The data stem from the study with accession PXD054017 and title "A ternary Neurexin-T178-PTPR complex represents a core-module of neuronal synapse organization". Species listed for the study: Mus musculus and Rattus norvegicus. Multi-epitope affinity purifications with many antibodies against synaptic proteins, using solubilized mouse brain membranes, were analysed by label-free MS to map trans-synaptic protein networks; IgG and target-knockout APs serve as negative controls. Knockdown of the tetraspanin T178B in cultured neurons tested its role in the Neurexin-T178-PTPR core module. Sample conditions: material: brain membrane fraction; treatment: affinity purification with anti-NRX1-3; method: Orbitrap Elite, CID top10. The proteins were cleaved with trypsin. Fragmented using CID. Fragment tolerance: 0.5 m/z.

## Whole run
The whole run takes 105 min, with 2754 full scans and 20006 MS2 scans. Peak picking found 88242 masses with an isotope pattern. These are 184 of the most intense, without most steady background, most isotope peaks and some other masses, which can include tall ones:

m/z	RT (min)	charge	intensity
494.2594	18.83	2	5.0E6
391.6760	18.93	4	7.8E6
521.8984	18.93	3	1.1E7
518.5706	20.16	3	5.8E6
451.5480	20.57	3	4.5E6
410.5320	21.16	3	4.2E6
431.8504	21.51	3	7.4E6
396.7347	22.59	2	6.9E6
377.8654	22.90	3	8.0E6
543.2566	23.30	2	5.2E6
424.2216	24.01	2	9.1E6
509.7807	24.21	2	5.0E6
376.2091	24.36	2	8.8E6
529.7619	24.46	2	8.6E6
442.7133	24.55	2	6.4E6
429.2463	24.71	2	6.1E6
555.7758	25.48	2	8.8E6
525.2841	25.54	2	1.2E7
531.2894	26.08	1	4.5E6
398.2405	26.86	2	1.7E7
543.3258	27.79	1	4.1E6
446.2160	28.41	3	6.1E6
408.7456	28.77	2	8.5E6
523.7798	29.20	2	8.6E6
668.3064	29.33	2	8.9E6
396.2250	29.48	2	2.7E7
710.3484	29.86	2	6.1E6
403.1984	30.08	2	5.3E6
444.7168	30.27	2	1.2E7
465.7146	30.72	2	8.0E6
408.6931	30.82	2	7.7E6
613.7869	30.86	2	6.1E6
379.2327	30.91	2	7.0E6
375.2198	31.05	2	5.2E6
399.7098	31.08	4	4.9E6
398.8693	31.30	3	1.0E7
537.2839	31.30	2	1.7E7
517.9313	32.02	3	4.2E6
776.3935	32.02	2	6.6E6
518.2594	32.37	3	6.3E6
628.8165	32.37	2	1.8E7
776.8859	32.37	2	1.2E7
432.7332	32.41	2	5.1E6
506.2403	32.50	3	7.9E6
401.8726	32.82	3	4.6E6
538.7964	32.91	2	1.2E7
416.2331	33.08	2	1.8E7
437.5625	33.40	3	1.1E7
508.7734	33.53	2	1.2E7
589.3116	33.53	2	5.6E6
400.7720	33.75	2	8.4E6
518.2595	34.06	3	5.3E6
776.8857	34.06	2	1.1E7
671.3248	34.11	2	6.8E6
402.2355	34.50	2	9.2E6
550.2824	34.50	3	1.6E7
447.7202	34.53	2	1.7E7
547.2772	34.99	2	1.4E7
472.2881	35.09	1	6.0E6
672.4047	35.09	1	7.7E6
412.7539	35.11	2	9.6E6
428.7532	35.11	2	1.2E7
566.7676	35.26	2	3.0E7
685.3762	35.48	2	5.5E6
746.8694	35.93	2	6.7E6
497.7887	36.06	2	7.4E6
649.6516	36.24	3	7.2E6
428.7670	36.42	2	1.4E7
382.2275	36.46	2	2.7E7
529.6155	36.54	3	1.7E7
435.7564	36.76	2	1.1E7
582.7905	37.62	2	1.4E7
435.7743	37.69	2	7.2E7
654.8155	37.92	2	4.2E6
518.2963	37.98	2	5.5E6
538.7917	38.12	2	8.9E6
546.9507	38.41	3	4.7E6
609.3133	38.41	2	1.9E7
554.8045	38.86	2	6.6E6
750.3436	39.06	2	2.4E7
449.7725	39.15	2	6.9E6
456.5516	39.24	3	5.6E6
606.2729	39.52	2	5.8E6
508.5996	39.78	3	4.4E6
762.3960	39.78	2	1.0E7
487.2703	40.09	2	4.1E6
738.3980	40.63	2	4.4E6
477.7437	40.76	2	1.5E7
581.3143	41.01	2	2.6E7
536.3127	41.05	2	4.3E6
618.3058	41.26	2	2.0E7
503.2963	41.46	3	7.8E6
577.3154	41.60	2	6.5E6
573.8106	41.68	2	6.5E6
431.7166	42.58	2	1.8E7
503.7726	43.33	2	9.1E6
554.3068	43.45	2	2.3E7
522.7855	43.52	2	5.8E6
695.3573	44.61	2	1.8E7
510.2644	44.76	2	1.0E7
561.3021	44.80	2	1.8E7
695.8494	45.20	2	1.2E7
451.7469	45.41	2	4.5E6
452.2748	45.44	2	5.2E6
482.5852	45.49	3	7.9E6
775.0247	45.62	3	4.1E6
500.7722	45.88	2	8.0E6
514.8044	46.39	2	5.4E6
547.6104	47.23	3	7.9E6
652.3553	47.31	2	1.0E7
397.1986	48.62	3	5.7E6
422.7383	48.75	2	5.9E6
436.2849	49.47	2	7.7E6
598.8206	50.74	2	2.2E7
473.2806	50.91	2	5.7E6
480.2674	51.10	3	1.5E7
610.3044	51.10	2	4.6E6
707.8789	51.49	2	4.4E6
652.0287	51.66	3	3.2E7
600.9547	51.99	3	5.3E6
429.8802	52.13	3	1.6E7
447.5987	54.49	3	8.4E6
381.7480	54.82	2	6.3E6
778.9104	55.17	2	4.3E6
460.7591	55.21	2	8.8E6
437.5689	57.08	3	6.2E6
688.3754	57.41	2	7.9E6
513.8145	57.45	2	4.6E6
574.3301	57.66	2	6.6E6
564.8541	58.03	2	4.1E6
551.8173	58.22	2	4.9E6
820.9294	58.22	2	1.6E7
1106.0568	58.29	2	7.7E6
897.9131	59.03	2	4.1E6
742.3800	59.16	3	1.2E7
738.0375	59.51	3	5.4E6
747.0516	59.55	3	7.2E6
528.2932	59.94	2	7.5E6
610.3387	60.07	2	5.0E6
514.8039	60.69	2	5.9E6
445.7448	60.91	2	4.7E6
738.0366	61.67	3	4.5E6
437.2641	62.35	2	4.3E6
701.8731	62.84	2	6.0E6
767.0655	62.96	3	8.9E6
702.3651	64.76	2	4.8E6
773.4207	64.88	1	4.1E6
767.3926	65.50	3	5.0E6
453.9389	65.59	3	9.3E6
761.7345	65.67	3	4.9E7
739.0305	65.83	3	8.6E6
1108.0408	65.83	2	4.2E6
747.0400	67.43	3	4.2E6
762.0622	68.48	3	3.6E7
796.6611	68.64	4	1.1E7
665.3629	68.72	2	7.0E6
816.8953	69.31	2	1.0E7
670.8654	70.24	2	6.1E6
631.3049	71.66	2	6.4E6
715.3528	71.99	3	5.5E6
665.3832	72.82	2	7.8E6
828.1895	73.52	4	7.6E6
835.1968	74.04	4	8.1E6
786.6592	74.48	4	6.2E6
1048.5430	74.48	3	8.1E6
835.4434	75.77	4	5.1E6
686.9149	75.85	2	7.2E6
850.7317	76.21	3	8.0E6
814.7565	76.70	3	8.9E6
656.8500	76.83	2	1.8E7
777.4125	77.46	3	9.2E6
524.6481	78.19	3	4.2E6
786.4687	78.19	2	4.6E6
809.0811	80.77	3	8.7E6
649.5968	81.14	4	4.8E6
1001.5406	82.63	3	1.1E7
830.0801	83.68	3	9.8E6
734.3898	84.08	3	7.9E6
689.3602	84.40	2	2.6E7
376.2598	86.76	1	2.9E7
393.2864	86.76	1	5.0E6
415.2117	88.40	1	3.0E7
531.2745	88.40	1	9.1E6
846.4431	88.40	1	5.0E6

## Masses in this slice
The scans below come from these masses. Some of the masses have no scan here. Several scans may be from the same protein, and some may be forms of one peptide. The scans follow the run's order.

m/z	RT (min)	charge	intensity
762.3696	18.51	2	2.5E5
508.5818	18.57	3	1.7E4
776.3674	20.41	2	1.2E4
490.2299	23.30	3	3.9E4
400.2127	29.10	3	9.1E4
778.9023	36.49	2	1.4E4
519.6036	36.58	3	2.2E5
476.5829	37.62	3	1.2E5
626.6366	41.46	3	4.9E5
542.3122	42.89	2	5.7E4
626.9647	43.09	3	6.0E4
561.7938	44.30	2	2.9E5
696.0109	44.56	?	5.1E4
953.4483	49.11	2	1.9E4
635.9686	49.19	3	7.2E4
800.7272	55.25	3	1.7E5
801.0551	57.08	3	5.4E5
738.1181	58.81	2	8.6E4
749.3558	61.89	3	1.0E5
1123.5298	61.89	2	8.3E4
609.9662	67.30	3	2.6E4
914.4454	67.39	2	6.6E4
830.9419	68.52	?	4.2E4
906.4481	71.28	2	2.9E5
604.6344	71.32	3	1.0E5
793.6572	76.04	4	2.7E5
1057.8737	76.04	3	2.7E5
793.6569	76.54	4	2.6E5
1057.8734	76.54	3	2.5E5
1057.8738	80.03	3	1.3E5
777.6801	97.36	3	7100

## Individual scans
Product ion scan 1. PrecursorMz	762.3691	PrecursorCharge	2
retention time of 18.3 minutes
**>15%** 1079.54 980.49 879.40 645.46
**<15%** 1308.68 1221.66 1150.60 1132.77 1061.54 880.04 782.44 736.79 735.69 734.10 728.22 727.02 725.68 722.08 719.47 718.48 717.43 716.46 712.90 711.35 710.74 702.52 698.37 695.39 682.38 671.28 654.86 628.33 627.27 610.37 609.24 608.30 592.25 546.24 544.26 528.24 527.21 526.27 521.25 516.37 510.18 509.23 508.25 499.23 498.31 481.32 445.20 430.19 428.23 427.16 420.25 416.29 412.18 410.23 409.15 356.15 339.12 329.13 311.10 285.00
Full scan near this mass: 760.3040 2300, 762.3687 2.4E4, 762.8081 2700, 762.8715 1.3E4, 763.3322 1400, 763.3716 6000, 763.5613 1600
Ranking:
1. SQSAAVTPSSSTSSAR (almost certain)
Matched peaks: y9 at 879.40, y10 at 980.49, y11 at 1079.54, b7 at 645.46, y12 at 1150.60, b7-H2O at 627.27, b6 at 544.26, b6-H2O at 526.27, b5-H2O at 427.16, y14 at 1308.68, b5 at 445.20, y13 at 1221.66, y6 at 608.30, y7 at 695.39, b4-H2O at 356.15, y4 at 420.25

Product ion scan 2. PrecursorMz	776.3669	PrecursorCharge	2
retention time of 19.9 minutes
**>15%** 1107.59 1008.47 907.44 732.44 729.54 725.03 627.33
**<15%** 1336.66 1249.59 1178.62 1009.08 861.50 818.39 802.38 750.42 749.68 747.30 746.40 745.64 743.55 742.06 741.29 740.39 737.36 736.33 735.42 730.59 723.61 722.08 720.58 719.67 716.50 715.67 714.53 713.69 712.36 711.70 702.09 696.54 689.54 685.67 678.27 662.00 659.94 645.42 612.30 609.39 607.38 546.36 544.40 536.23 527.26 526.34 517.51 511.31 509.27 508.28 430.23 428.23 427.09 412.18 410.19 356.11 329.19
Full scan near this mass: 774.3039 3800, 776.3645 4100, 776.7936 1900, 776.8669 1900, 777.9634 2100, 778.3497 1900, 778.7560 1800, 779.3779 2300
Ranking:
1. SQSAAVTPSSSTS(+27.99)SAR (less likely)
2. SQSAAVTPSSSTSS(+27.99)AR (less likely)
3. SQSAAVTPSS(+27.99)STSSAR (less likely)
4. SQSAAVTPSSS(+27.99)TSSAR (less likely)
These differ only in where the modification sits.
Matched peaks under the best match: y9 at 907.44, y10 at 1008.47, y11 at 1107.59, b7-H2O at 627.33, b6-H2O at 526.34, y12 at 1178.62, b7 at 645.42, b6 at 544.40, y14 at 1336.66, b4-H2O at 356.11, y13 at 1249.59, y4-H2O at 430.23

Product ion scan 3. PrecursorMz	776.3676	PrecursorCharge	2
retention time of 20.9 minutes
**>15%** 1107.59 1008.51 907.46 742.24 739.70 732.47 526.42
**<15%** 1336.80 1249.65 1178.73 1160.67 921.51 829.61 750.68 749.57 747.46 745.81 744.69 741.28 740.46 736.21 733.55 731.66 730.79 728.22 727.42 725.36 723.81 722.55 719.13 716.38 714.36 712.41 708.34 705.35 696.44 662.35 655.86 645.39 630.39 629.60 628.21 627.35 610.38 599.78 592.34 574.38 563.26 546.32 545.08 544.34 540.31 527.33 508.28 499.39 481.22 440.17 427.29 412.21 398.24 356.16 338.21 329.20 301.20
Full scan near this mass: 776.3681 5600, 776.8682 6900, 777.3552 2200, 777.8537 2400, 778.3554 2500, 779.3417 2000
Ranking:
1. SQSAAVTPSS(+27.99)STSSAR (less likely)
2. SQSAAVTPSSS(+27.99)TSSAR (less likely)
3. SQSAAVTPSSSTS(+27.99)SAR (less likely)
4. SQSAAVTPSSSTSS(+27.99)AR (less likely)
These differ only in where the modification sits.
Matched peaks under the best match: y9 at 907.46, y10 at 1008.51, y11 at 1107.59, b6-H2O at 526.42, b7 at 645.39, b7-H2O at 627.35, b6 at 544.34, y12 at 1178.73, b8-NH3 at 725.36, y15-H2O^2 at 723.81, b4-H2O at 356.16, b5-H2O at 427.29, y13 at 1249.65, y7-H2O at 705.35, b9 at 829.61, y14 at 1336.80, b7-H2O 13C at 628.21, y12-H2O at 1160.67

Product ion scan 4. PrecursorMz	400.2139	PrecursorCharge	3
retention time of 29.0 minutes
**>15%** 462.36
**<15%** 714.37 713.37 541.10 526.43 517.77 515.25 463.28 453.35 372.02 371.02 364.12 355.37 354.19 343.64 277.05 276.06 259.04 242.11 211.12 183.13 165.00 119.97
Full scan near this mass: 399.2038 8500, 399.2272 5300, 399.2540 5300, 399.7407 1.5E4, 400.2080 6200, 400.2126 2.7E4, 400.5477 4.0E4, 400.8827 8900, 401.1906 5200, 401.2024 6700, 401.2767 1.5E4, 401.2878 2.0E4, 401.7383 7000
Ranking:
1. FQPLTAEQHK (highly likely)
Matched peaks: y8^2 at 462.36, b2 at 276.06, y8-H2O^2 at 453.35, b2-NH3 at 259.04, y6 at 713.37

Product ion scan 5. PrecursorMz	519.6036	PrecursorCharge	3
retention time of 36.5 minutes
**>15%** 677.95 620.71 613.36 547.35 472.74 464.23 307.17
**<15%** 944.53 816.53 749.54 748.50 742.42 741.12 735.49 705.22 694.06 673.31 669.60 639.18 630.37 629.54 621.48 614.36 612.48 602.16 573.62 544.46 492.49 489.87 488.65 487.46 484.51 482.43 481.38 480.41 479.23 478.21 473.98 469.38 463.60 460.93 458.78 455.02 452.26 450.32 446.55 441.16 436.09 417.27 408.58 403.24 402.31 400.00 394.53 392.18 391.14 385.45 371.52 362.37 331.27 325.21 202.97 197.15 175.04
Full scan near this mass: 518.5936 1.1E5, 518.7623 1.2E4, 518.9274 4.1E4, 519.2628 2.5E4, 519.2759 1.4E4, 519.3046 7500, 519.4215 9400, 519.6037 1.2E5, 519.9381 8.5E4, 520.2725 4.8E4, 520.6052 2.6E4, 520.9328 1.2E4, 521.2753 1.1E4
Ranking:
1. SDNFRPVQPLNNR (almost certain)
Matched peaks: b8^2 at 472.74, y5 at 613.36, y11^2 at 677.95, y10^2 at 620.71, b4 at 464.23, y9^2 at 547.35, y5^2 at 307.17, y5 13C at 614.36, y11-NH3^2 at 669.60, y3 at 403.24, b8 at 944.53, b7 at 816.53, y8^2 at 469.38, b2 at 202.97, y12^2 at 735.49

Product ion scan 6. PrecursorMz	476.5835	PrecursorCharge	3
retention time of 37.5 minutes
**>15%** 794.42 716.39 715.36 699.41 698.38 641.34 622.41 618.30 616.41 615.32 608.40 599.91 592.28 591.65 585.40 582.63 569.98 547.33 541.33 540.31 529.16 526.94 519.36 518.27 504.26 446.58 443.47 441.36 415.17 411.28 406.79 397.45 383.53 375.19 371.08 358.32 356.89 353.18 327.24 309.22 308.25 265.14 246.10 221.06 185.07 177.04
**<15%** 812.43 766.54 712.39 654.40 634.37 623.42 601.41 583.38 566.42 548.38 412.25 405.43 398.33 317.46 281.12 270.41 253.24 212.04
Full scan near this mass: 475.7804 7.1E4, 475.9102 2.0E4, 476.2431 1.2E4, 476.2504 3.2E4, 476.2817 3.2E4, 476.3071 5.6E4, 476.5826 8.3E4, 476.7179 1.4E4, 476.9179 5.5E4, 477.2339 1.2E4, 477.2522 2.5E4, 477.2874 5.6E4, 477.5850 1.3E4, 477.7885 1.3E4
Ranking:
1. KIEFPPPNEEAR with an M+1 precursor (highly likely)
2. EFGGVGAPPSPGVTR (less likely)
More than one peptide fits the precursor and some of the fragments.
Matched peaks under the best match: b4 at 518.27, b5 at 615.32, y7^2 at 406.79, y6 at 715.36, y5 at 618.30, b3 at 371.08, b5^2 at 308.25, y9^2 at 529.16, b6^2 at 356.89, b4 13C at 519.36, y2 at 246.10, y6 13C at 716.39, b5 13C at 616.41, y4 at 504.26, y3 at 375.19, b3-H2O at 353.18, y6^2 at 358.32, b9^2 at 526.94, y7 at 812.43, b6 at 712.39, b7^2 at 405.43

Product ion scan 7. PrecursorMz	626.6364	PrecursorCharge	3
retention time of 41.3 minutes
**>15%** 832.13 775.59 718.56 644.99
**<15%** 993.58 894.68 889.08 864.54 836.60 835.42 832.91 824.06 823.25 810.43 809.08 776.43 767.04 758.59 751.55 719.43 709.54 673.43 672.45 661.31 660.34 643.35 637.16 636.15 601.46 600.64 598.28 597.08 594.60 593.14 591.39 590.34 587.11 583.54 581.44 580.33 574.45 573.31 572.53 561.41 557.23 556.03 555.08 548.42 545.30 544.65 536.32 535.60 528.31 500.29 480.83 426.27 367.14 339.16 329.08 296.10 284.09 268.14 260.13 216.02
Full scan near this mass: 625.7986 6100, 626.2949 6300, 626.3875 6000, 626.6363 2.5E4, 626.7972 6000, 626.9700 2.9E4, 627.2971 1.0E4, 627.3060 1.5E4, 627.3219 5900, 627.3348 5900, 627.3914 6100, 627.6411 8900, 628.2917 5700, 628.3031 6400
Ranking:
1. TNINFSLQGKDC(+57.02)PNNR (almost certain)
Matched peaks: y13^2 or y6 at 775.59, y14^2 at 832.13, y12^2 at 718.56, y11^2 at 644.99, y8^2 at 480.83, y4 at 500.29, b2 at 216.02, b5-NH3 at 573.31, y15^2 at 889.08, b5 at 590.34, b4-NH3 at 426.27, b3 at 329.08, b5-NH3 13C at 574.45

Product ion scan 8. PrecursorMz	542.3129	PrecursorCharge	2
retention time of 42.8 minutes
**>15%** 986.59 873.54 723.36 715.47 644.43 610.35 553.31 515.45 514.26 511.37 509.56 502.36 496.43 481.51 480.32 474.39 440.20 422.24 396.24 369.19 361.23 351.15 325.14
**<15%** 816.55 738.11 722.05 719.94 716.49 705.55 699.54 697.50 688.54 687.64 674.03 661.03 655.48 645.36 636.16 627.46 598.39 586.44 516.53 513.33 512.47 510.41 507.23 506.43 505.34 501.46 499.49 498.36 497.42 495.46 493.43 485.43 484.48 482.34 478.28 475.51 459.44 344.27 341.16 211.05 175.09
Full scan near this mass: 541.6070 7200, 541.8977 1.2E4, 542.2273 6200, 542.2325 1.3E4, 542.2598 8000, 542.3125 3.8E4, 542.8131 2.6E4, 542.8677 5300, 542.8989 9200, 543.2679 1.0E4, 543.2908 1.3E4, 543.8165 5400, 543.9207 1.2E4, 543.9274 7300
Ranking: no peptide assigned

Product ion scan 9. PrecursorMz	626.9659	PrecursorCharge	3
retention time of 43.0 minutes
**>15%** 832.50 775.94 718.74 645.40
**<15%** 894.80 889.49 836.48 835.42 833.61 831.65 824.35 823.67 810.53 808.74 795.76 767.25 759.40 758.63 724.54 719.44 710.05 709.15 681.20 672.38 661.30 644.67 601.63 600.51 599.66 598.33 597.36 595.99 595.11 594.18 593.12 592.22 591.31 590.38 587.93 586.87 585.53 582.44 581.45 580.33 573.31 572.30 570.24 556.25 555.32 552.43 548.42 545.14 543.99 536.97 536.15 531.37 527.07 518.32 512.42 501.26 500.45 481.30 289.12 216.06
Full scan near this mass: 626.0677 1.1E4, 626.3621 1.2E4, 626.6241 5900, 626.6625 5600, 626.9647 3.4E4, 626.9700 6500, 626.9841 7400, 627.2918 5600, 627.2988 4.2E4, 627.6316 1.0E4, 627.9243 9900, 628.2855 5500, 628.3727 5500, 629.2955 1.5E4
Compared with scan 7, the neutral mass is about 0.99 Da heavier. The peaks in common include scan 7's b2, b5, y11^2, y12^2 and y14^2.
Ranking:
1. TNINFSLQGKDC(+57.02)PN(+0.98)NR (highly likely)
2. TNINFSLQGKDC(+57.02)PNN(+0.98)R (less likely)
These differ only in where the modification sits.
Matched peaks under the best match: y13^2 at 775.94, y14^2 at 832.50, y12^2 at 718.74, y11^2 at 645.40, y10^2 at 601.63, y4 at 501.26, y2 at 289.12, b2 at 216.06, y9^2 at 545.14, b5 at 590.38, y5 at 661.30

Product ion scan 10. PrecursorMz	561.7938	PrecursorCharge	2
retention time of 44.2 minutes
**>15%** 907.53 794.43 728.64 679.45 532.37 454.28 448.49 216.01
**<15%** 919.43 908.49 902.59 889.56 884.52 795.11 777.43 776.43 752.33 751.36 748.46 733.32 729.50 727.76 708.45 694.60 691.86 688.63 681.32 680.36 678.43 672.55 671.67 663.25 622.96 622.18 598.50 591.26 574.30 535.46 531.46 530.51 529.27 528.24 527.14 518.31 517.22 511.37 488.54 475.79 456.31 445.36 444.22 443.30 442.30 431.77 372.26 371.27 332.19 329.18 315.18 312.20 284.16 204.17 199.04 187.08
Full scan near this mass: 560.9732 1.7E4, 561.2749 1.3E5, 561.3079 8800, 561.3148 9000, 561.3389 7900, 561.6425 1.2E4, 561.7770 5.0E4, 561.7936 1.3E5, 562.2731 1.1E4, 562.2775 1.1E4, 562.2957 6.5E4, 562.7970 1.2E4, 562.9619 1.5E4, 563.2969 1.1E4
Compared with scan 7, the neutral mass is about 755.31 Da lighter. The peaks in common include scan 7's b2 and b3. Shifted by that mass, divided by the ion's charge: scan 7's y14^2 to 454.28 (y8^2 here).
Ranking:
1. TNIN(+0.98)FSLQGK (almost certain)
Matched peaks: y7 at 794.43, y8 at 907.53, y5 at 532.37, b2 at 216.01, y6 at 679.45, y8^2 at 454.28, b3 at 329.18, b5-NH3 at 574.30, y4 at 445.36, y8 13C at 908.49, y6 13C at 680.36, b5 at 591.26, y3 at 332.19, y2 at 204.17, y7-H2O at 776.43, b6 at 678.43, y3-NH3 at 315.18, b3-NH3 at 312.20, b2-NH3 at 199.04, b8 at 919.43, y8-H2O at 889.56

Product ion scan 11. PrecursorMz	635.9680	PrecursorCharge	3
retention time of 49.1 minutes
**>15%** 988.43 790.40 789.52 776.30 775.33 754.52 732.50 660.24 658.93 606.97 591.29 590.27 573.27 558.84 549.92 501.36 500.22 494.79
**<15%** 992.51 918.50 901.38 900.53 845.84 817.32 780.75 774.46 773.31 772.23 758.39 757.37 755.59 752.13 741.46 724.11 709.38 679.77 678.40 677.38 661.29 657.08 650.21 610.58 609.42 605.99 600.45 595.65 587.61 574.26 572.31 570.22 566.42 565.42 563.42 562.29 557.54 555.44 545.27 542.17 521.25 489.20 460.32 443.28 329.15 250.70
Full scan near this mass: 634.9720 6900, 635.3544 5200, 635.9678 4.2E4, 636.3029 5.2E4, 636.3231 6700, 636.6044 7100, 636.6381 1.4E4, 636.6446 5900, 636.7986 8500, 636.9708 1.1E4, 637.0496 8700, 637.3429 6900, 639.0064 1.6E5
Against scan 7, the neutral mass is about 27.99 Da heavier. Recurring here: scan 7's b3, b5 and y4. Shifted by that mass, divided by the ion's charge: scan 7's y8^2 to 494.79, y11^2 to 658.93, y12^2 to 732.50, y14^2 to 845.84.
Ranking:
1. TNINFSLQGK(+27.99)DC(+57.02)PNNR (highly likely)
Matched peaks: y11^2 at 658.93, y4 at 500.22, y9^2 at 558.84, b5 at 590.27, y6 at 775.33, y5 at 660.24, y8^2 at 494.79, y12^2 at 732.50, y8 at 988.43, y13^2 at 789.52, b5-NH3 at 573.27, b5 13C at 591.29, y6 13C at 776.30, y4 13C at 501.36, y5 13C at 661.29, b8 at 918.50, b6 at 677.38, b3 at 329.15, b4 at 443.28, b10^2 at 566.42, y14^2 at 845.84, b5-NH3 13C at 574.26, y4^2 at 250.70, a5 at 562.29, b8-H2O at 900.53, b5-H2O at 572.31

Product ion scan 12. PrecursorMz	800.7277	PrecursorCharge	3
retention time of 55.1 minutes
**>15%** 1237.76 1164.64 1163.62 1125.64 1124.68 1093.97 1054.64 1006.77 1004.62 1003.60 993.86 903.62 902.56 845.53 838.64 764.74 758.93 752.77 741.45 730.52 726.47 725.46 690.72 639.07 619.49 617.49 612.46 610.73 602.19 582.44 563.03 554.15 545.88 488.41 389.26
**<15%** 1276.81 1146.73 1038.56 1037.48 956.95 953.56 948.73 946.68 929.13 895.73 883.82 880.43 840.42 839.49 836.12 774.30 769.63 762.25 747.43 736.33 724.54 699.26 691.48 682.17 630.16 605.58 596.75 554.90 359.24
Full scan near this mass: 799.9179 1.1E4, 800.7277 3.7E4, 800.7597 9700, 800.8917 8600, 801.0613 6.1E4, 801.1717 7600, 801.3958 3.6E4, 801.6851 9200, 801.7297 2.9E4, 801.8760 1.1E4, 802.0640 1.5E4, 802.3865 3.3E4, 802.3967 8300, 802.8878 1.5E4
Ranking:
1. AHQQFINNGNIC(+57.02)TGDLEVIEK (almost certain)
Matched peaks: y10 at 1163.62, b11^2 at 619.49, y9 at 1003.60, y8 at 902.56, b6 at 725.46, y10 13C at 1164.64, b10^2 at 563.03, y10^2 at 582.44, y15^2 at 838.64, y6 at 730.52, b10 at 1124.68, y8 13C at 903.62, y5 at 617.49, y9 13C at 1004.62, b18^2 at 1006.77, b5 at 612.46, y11^2 at 639.07, b11 at 1237.76, b6 13C at 726.47, b10 13C at 1125.64, y4 at 488.41, y3 at 389.26, y7 at 845.53, b15^2 at 836.12, y11 at 1276.81, y13^2 at 724.54, b8 at 953.56, b17^2 at 956.95

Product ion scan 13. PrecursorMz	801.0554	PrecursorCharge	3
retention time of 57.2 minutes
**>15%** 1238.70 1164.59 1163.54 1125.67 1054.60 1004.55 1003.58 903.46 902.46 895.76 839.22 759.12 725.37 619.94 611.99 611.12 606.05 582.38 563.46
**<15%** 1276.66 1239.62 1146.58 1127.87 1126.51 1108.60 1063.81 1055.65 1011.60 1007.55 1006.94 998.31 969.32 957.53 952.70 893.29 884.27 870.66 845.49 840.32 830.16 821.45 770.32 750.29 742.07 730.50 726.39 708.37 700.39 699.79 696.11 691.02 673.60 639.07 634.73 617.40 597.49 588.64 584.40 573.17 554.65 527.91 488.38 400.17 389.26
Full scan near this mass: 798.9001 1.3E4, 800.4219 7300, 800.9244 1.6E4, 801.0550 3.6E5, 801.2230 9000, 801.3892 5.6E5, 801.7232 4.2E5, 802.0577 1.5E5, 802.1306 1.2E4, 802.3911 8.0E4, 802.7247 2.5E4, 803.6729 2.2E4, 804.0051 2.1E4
Relative to scan 12, the neutral mass is about 0.98 Da heavier. The peaks in common include scan 12's y6, y7, y8, y9, y10, y10^2, y11 and y11^2.
Ranking:
1. AHQQFINN(+0.98)GNIC(+57.02)TGDLEVIEK (about even)
2. AHQQFIN(+0.98)NGNIC(+57.02)TGDLEVIEK (less likely)
These differ only in where the modification sits.
Matched peaks under the best match: y10 at 1163.54, b11^2 at 619.94, y15^2 at 839.22, y9 at 1003.58, y8 at 902.46, b6 at 725.37, y10 13C at 1164.59, b19-H2O^2 at 1054.60, y10^2 at 582.38, b10^2 at 563.46, b10 at 1125.67, y9 13C at 1004.55, y16^2 at 895.76, b11 at 1238.70, y8 13C at 903.46, y6 at 730.50, y17^2 at 969.32, y5 at 617.40, y11^2 at 639.07, b6 13C at 726.39, y4 at 488.38, b17^2 at 957.53, b9 at 1011.60, b11 13C at 1239.62, b13^2 at 750.29, y3 at 389.26, b18^2 at 1006.94, b12^2 at 699.79, b12-H2O^2 at 691.02, b10 13C at 1126.51, a5 at 584.40, y10-NH3 at 1146.58, y11 at 1276.66, b7-H2O at 821.45, b19^2 at 1063.81, y7 at 845.49, y12^2 at 696.11, b6-NH3 at 708.37

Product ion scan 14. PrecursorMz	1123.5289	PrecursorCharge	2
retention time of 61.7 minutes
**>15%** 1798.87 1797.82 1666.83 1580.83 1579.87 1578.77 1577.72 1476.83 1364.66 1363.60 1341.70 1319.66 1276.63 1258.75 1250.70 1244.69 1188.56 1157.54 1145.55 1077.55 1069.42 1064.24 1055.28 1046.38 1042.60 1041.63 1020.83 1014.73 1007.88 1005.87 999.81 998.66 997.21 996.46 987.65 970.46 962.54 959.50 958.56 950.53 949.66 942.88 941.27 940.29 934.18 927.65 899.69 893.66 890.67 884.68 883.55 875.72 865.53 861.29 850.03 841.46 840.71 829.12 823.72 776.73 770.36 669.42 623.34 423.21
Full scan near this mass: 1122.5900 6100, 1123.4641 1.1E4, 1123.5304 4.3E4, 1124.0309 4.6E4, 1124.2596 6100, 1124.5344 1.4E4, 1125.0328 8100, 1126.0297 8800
Ranking:
1. IESPLETLSAQN(+0.98)HSASMTEVT (highly likely)
2. IESPLETLSAQ(+0.98)NHSASMTEVT (less likely)
These differ only in where the modification sits.
Matched peaks under the best match: b20^2 at 1064.24, b19^2 at 1014.73, y13 at 1363.60, y13 13C at 1364.66, b15 at 1579.87, y12 at 1276.63, b17 at 1797.82, y15 at 1577.72, b17 13C at 1798.87, b15 13C at 1580.83, y15 13C at 1578.77, b10 at 1041.63, b8 at 883.55, y11-NH3 at 1188.56, y14 at 1476.83, b6 at 669.42, b16 at 1666.83, b10 13C at 1042.60, b8-H2O at 865.53, b9 at 970.46, y10 at 1077.55, b7 at 770.36, y9 at 962.54

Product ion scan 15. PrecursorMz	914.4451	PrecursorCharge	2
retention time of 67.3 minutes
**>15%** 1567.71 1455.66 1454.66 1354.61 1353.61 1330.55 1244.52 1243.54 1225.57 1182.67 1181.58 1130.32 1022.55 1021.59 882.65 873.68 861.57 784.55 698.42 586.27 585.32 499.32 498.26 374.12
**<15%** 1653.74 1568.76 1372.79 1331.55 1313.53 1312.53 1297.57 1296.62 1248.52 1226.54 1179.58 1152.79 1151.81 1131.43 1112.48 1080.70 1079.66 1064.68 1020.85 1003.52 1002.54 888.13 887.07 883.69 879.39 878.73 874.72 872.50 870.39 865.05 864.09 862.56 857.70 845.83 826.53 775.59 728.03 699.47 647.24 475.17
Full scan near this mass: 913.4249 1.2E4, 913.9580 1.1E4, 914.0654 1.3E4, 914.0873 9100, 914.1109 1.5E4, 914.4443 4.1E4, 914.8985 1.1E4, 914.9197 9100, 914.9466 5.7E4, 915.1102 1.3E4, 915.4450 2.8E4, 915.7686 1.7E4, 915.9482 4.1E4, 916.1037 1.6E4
Ranking:
1. M(+15.99)ILTGDC(+57.02)C(+57.02)YLSPLLR (almost certain)
Matched peaks: y5 at 585.32, y4 at 498.26, y12 at 1454.66, y11 at 1353.61, y12 13C at 1455.66, y13^2 at 784.55, y6 at 698.42, y11 13C at 1354.61, b10 at 1243.54, y9 at 1181.58, y13 at 1567.71, y7 at 861.57, y5 13C at 586.27, y8 at 1021.59, y4 13C at 499.32, b11 at 1330.55, b3 at 374.12, b9 at 1130.32, y9 13C at 1182.67, b10-H2O at 1225.57, y8 13C at 1022.55, b10 13C at 1244.52, y13-H2O^2 at 775.59, y10 at 1296.62, y13 13C at 1568.76, b11 13C at 1331.55, y12^2 at 728.03, b11-H2O at 1312.53, y7 13C at 862.56, y6 13C at 699.47, y10 13C at 1297.57, y8-H2O at 1003.52, b9-H2O at 1112.48, b11-H2O 13C at 1313.53, b4 at 475.17, b9 13C at 1131.43, b10-H2O 13C at 1226.54, b14 at 1653.74, b6 at 647.24

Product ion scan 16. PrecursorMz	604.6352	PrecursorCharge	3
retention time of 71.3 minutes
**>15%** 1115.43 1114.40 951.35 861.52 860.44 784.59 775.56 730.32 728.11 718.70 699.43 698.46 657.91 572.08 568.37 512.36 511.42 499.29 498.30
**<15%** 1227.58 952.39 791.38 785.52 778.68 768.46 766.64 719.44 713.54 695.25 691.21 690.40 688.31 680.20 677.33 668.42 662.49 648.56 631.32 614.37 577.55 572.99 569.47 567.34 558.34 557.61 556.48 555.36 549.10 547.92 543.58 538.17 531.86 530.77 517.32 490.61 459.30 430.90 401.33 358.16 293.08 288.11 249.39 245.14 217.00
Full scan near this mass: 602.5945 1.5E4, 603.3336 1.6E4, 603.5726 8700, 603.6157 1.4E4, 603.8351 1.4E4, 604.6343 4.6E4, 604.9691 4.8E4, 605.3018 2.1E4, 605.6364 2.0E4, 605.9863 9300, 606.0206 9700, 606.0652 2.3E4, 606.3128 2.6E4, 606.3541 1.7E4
Relative to scan 15, the neutral mass is about 15.99 Da lighter. Recurring here: that scan's y4, y6, y12^2 and y13^2. Shifted by that mass: scan 15's b3 to 358.16, b4 to 459.30, b6 to 631.32, b9 to 1114.40, b10 to 1227.58.
Ranking:
1. MILTGDC(+57.02)C(+57.02)YLSPLLR (almost certain)
Matched peaks: y4 at 498.30, y6 at 698.46, y13^2 at 784.59, y13-H2O^2 at 775.56, b11^2 at 657.91, b9 at 1114.40, b8 at 951.35, y8^2 at 511.42, y4 13C at 499.29, y6 13C at 699.43, y12^2 at 728.11, b9 13C at 1115.43, y5-NH3 at 568.37, b10^2 at 614.37, y5-H2O at 567.34, y11-H2O^2 at 668.42, b2 at 245.14, b3 at 358.16, b7 at 791.38, b8 13C at 952.39, b6 at 631.32, y11^2 at 677.33, b10 at 1227.58, b9^2 at 557.61, y5-NH3 13C at 569.47, y3 at 401.33, b4 at 459.30, y2 at 288.11

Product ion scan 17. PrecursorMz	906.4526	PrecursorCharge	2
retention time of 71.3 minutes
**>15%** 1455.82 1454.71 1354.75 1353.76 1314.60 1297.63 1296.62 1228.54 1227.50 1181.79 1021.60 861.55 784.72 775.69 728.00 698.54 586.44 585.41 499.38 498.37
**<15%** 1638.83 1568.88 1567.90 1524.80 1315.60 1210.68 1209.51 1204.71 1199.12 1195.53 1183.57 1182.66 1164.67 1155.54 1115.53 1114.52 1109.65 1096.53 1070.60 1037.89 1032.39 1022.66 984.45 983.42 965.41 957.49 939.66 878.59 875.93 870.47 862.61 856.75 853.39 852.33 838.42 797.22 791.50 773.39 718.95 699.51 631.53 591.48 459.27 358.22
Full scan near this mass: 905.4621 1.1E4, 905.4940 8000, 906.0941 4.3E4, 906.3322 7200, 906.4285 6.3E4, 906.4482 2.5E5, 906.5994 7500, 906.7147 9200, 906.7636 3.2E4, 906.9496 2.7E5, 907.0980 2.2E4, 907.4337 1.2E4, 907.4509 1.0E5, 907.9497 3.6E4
The same neutral mass as scan 16, at another charge and at about the same time. Recurring here: scan 16's b4, b7, b9, b10, y4, y6, y12^2 and y13^2.
Ranking:
1. MILTGDC(+57.02)C(+57.02)YLSPLLR (almost certain)
Matched peaks: y5 at 585.41, y4 at 498.37, y13^2 at 784.72, y11 at 1353.76, y12^2 at 728.00, y6 at 698.54, y5 13C at 586.44, y10 at 1296.62, y11 13C at 1354.75, y10 13C at 1297.63, y12 13C at 1455.82, y7 at 861.55, y12 at 1454.71, y9 at 1181.79, y4 13C at 499.38, y8 at 1021.60, b11 at 1314.60, b10 at 1227.50, y9 13C at 1182.66, y8 13C at 1022.66, y7 13C at 862.61, b10-H2O at 1209.51, y6 13C at 699.51, b11 13C at 1315.60, b10-H2O 13C at 1210.68, b9 at 1114.52, b9-H2O at 1096.53, b7 at 791.50, b4 at 459.27, b9 13C at 1115.53, y13 13C at 1568.88, y13 at 1567.90, y9-NH3 at 1164.67, b3 at 358.22, b13 at 1524.80, y9^2 at 591.48, b7-H2O at 773.39, y12-H2O^2 at 718.95

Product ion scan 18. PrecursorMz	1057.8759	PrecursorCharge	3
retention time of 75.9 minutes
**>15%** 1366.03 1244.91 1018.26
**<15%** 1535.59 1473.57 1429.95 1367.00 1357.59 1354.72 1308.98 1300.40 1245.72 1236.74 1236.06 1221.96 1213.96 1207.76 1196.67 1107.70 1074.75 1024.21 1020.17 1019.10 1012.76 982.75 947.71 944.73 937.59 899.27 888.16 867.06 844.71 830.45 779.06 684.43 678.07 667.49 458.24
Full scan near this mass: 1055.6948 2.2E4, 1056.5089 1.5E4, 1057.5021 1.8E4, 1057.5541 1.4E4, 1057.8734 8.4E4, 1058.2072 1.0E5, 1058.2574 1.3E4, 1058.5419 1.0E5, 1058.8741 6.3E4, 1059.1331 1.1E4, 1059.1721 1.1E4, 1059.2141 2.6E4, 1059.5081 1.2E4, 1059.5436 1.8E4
Ranking:
1. LLSQNQPS(+27.99)QIFLSMSDNFRPVQPLNNR (highly likely)
Matched peaks: y21^2 at 1244.91, y23^2 at 1366.03, y17^2 at 1018.26, y22^2 at 1308.98, y15^2 at 888.16, y16^2 at 944.73, y25^3 at 982.75, y25^2 at 1473.57, y18^2 at 1074.75, y13^2 at 779.06, y8 at 937.59, y14^2 at 844.71, y11^2 at 678.07, b6-NH3 at 667.49

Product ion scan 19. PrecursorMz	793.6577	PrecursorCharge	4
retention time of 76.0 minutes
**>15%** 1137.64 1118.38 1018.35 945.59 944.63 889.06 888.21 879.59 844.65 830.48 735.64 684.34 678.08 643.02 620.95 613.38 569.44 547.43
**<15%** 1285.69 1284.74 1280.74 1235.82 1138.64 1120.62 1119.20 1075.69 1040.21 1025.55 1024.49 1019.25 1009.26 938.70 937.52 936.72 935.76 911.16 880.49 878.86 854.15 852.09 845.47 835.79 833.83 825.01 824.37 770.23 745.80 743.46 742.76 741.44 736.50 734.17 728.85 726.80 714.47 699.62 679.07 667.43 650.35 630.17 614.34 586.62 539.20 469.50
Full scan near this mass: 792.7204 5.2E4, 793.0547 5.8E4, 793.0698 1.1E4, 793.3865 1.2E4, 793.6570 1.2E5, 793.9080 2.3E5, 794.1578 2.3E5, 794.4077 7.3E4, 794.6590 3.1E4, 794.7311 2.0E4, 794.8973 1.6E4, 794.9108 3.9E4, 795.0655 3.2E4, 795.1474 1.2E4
Same neutral mass as scan 18, in a different charge state and at about the same time. The peaks in common include that scan's y8, y11^2, y14^2, y15^2, y16^2 and y17^2.
Ranking:
1. LLSQNQPS(+27.99)QIFLSMSDNFRPVQPLNNR (highly likely)
Matched peaks: y15^2 at 888.21, y14^2 at 844.65, y11^2 at 678.08, y12^2 at 735.64, y16^2 at 944.63, b10^2 at 569.44, b6 at 684.34, y21^3 at 830.48, y17^2 at 1018.35, y10^2 at 620.95, b11^2 at 643.02, y5 at 613.38, b10 at 1137.64, y9^2 at 547.43, b19^2 at 1118.38, b13^2 at 742.76, y8 at 937.52, b12^2 at 699.62, y16^3 at 630.17, b18^2 at 1040.21, b6-NH3 at 667.43, b13-H2O^2 at 734.17, b9 at 1024.49, b15^2 at 852.09, b11 at 1284.74, y5 13C at 614.34, b11 13C at 1285.69, y8^2 at 469.50, y8 13C at 938.70, y6 at 741.44, b10-NH3 at 1120.62, y9-H2O at 1075.69

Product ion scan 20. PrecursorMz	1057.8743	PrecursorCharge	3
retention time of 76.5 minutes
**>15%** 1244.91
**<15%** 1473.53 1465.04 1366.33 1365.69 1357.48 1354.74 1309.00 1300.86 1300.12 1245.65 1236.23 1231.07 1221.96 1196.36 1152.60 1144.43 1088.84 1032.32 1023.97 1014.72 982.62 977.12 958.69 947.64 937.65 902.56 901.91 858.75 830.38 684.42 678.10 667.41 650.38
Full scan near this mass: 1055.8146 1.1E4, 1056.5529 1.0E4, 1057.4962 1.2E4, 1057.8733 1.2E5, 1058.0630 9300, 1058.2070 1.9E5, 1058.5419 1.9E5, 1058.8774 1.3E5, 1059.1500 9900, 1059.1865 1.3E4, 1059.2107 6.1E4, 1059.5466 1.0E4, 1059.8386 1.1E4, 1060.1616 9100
The same precursor as scan 18. A modification may sit on another residue here, which would move the fragments between the two sites. Shared peaks include scan 18's y11^2, y21^2, y22^2, y23^2, y25^2 and y25^3.
Ranking:
1. LLSQNQPSQIFLSMS(+27.99)DNFRPVQPLNNR (about even)
2. LLSQNQPSQIFLS(+27.99)MSDNFRPVQPLNNR (less likely)
These differ only in where the modification sits.
Matched peaks under the best match: y21^2 at 1244.91, y17^2 at 1032.32, y22^2 at 1309.00, y23^2 at 1365.69, y18^2 at 1088.84, y16^2 at 958.69, y25^2 at 1473.53, y15^2 at 901.91, y20^2 at 1196.36, y11^2 at 678.10, y25^3 at 982.62

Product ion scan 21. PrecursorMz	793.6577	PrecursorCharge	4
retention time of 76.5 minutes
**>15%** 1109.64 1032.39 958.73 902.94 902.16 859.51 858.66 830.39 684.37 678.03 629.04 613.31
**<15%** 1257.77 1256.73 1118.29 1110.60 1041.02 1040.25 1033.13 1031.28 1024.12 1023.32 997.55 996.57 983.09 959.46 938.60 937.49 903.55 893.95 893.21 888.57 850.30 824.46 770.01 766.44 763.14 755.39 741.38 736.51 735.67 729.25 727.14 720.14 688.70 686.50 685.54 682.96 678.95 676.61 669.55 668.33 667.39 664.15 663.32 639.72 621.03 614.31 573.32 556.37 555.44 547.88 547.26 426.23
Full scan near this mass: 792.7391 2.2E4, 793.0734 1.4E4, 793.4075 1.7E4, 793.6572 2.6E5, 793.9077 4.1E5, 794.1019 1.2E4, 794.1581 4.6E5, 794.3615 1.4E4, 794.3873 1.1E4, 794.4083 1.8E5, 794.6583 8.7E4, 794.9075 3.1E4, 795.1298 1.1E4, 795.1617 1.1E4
The same precursor as scan 19. A modification may sit on another residue here, which would move the fragments between the two sites. The peaks in common include that scan's b19^2, y5, y6, y8, y10^2, y11^2, y12^2 and y21^3.
Ranking:
1. LLSQNQPSQIFLSMS(+27.99)DNFRPVQPLNNR (more likely than not)
2. LLSQNQPSQIFLS(+27.99)MSDNFRPVQPLNNR (less likely)
These differ only in where the modification sits.
Matched peaks under the best match: y15^2 at 902.16, y14^2 at 858.66, y16^2 at 958.73, y11^2 at 678.03, y21^3 at 830.39, y17^2 at 1032.39, b11^2 at 629.04, b6 at 684.37, y5 at 613.31, b10 at 1109.64, y10^2 at 621.03, b10^2 at 555.44, b9 at 996.57, b19^2 at 1118.29, y12^2 at 735.67, y8 at 937.49, b6-NH3 at 667.39, b13^2 at 729.25, b13-H2O^2 or y18-H2O^3 at 720.14, b18^2 at 1040.25, y5 13C at 614.31, b10 13C at 1110.60, y6 at 741.38, b9 13C at 997.55, y8 13C at 938.60, b6-NH3 13C at 668.33, b11 at 1256.73

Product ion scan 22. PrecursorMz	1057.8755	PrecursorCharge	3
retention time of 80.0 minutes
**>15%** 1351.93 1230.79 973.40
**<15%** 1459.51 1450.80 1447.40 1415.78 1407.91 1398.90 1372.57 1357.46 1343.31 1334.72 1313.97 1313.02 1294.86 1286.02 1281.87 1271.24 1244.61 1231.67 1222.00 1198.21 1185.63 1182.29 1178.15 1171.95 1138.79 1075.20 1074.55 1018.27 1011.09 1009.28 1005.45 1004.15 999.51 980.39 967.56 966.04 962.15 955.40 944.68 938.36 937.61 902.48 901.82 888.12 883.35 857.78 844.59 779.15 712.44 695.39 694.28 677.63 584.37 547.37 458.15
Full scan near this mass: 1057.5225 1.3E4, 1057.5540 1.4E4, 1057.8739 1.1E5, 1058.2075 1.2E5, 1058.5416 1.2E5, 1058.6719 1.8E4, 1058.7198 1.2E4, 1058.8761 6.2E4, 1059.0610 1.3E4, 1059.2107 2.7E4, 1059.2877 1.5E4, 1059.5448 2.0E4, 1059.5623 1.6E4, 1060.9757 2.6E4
The same precursor as scan 18, but 4 min later. A modification may sit on another residue here, which would move the fragments between the two sites. The peaks in common include that scan's y13^2, y14^2, y15^2, y16^2 and y17^2.
Ranking:
1. (+27.99)-LLSQNQPSQIFLSMSDNFRPVQPLNNR (more likely than not)
2. LLS(+27.99)QNQPSQIFLSMSDNFRPVQPLNNR (less likely)
These differ only in where the modification sits.
Matched peaks under the best match: y21^2 at 1230.79, y23^2 at 1351.93, y25^3 at 973.40, y22^2 at 1294.86, y25-H2O^3 or y25-NH3^3 at 967.56, y17^2 at 1018.27, y16^2 at 944.68, b6 at 712.44, y15^2 at 888.12, y25^2 at 1459.51, y14^2 at 844.59, y26^3 at 1011.09, b22-H2O^2 at 1271.24, y13^2 at 779.15, y24^2 at 1415.78, y20^2 at 1182.29

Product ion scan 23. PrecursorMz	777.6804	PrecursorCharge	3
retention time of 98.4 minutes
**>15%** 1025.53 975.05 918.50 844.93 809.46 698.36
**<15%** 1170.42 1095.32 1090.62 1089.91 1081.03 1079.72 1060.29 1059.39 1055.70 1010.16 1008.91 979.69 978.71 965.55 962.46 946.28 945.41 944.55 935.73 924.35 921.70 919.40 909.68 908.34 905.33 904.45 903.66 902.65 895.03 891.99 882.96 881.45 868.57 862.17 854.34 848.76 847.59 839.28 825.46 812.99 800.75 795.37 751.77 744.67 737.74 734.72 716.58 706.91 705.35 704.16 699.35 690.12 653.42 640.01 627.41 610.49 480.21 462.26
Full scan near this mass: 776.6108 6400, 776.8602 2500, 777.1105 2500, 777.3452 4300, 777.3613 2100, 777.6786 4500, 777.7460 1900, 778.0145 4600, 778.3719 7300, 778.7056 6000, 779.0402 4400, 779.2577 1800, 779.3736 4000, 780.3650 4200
Ranking: no peptide assigned

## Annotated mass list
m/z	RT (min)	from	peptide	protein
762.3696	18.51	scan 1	SQSAAVTPSSSTSSAR	Adrm1
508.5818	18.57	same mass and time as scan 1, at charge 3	SQSAAVTPSSSTSSAR	Adrm1
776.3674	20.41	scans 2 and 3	SQSAAVTPSSSTS(+27.99)SAR (only a guess)	Adrm1, if the peptide is right
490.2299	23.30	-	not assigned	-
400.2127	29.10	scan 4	FQPLTAEQHK	Tmem59l
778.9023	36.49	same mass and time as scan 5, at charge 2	SDNFRPVQPLNNR	Ca10
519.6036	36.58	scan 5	SDNFRPVQPLNNR	Ca10
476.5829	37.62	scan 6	KIEFPPPNEEAR with an M+1 precursor	Psmc5
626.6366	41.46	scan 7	TNINFSLQGKDC(+57.02)PNNR	Ca10
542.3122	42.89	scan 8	not assigned	-
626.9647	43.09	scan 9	TNINFSLQGKDC(+57.02)PN(+0.98)NR (site uncertain)	Ca10
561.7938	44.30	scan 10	TNIN(+0.98)FSLQGK	Ca10
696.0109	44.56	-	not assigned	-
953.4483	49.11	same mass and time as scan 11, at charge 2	TNINFSLQGK(+27.99)DC(+57.02)PNNR	Ca10
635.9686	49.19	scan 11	TNINFSLQGK(+27.99)DC(+57.02)PNNR	Ca10
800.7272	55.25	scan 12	AHQQFINNGNIC(+57.02)TGDLEVIEK	Plppr1
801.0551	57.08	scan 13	AHQQFINN(+0.98)GNIC(+57.02)TGDLEVIEK (site uncertain)	Plppr1
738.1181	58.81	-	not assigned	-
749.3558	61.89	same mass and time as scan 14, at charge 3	IESPLETLSAQN(+0.98)HSASMTEVT (site uncertain)	Plppr1
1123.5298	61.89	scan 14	IESPLETLSAQN(+0.98)HSASMTEVT (site uncertain)	Plppr1
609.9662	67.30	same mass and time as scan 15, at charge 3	M(+15.99)ILTGDC(+57.02)C(+57.02)YLSPLLR	Plppr1
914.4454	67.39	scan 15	M(+15.99)ILTGDC(+57.02)C(+57.02)YLSPLLR	Plppr1
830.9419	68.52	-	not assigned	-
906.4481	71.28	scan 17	MILTGDC(+57.02)C(+57.02)YLSPLLR	Plppr1
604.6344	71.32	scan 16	MILTGDC(+57.02)C(+57.02)YLSPLLR	Plppr1
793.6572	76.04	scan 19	LLSQNQPS(+27.99)QIFLSMSDNFRPVQPLNNR	Ca10
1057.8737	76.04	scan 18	LLSQNQPS(+27.99)QIFLSMSDNFRPVQPLNNR	Ca10
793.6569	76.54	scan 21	LLSQNQPSQIFLSMS(+27.99)DNFRPVQPLNNR (site uncertain)	Ca10
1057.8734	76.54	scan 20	LLSQNQPSQIFLSMS(+27.99)DNFRPVQPLNNR (site uncertain)	Ca10
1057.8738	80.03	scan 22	(+27.99)-LLSQNQPSQIFLSMSDNFRPVQPLNNR (site uncertain)	Ca10
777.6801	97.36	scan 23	not assigned	-

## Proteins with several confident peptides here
- Scans 5, 7, 9, 10, 11, 18, 19, 20, 21 and 22: 4 peptides of Carbonic anhydrase-related protein 10 (Ca10, P61215). These scans cover residues 269-295 and 299-314 of its 328 residues.
- Scans 12, 13, 14, 15, 16 and 17: 3 peptides of Phospholipid phosphatase-related protein type 1 (Plppr1, Q8BFZ2). These scans cover residues 108-122, 171-191 and 305-325 of its 325 residues.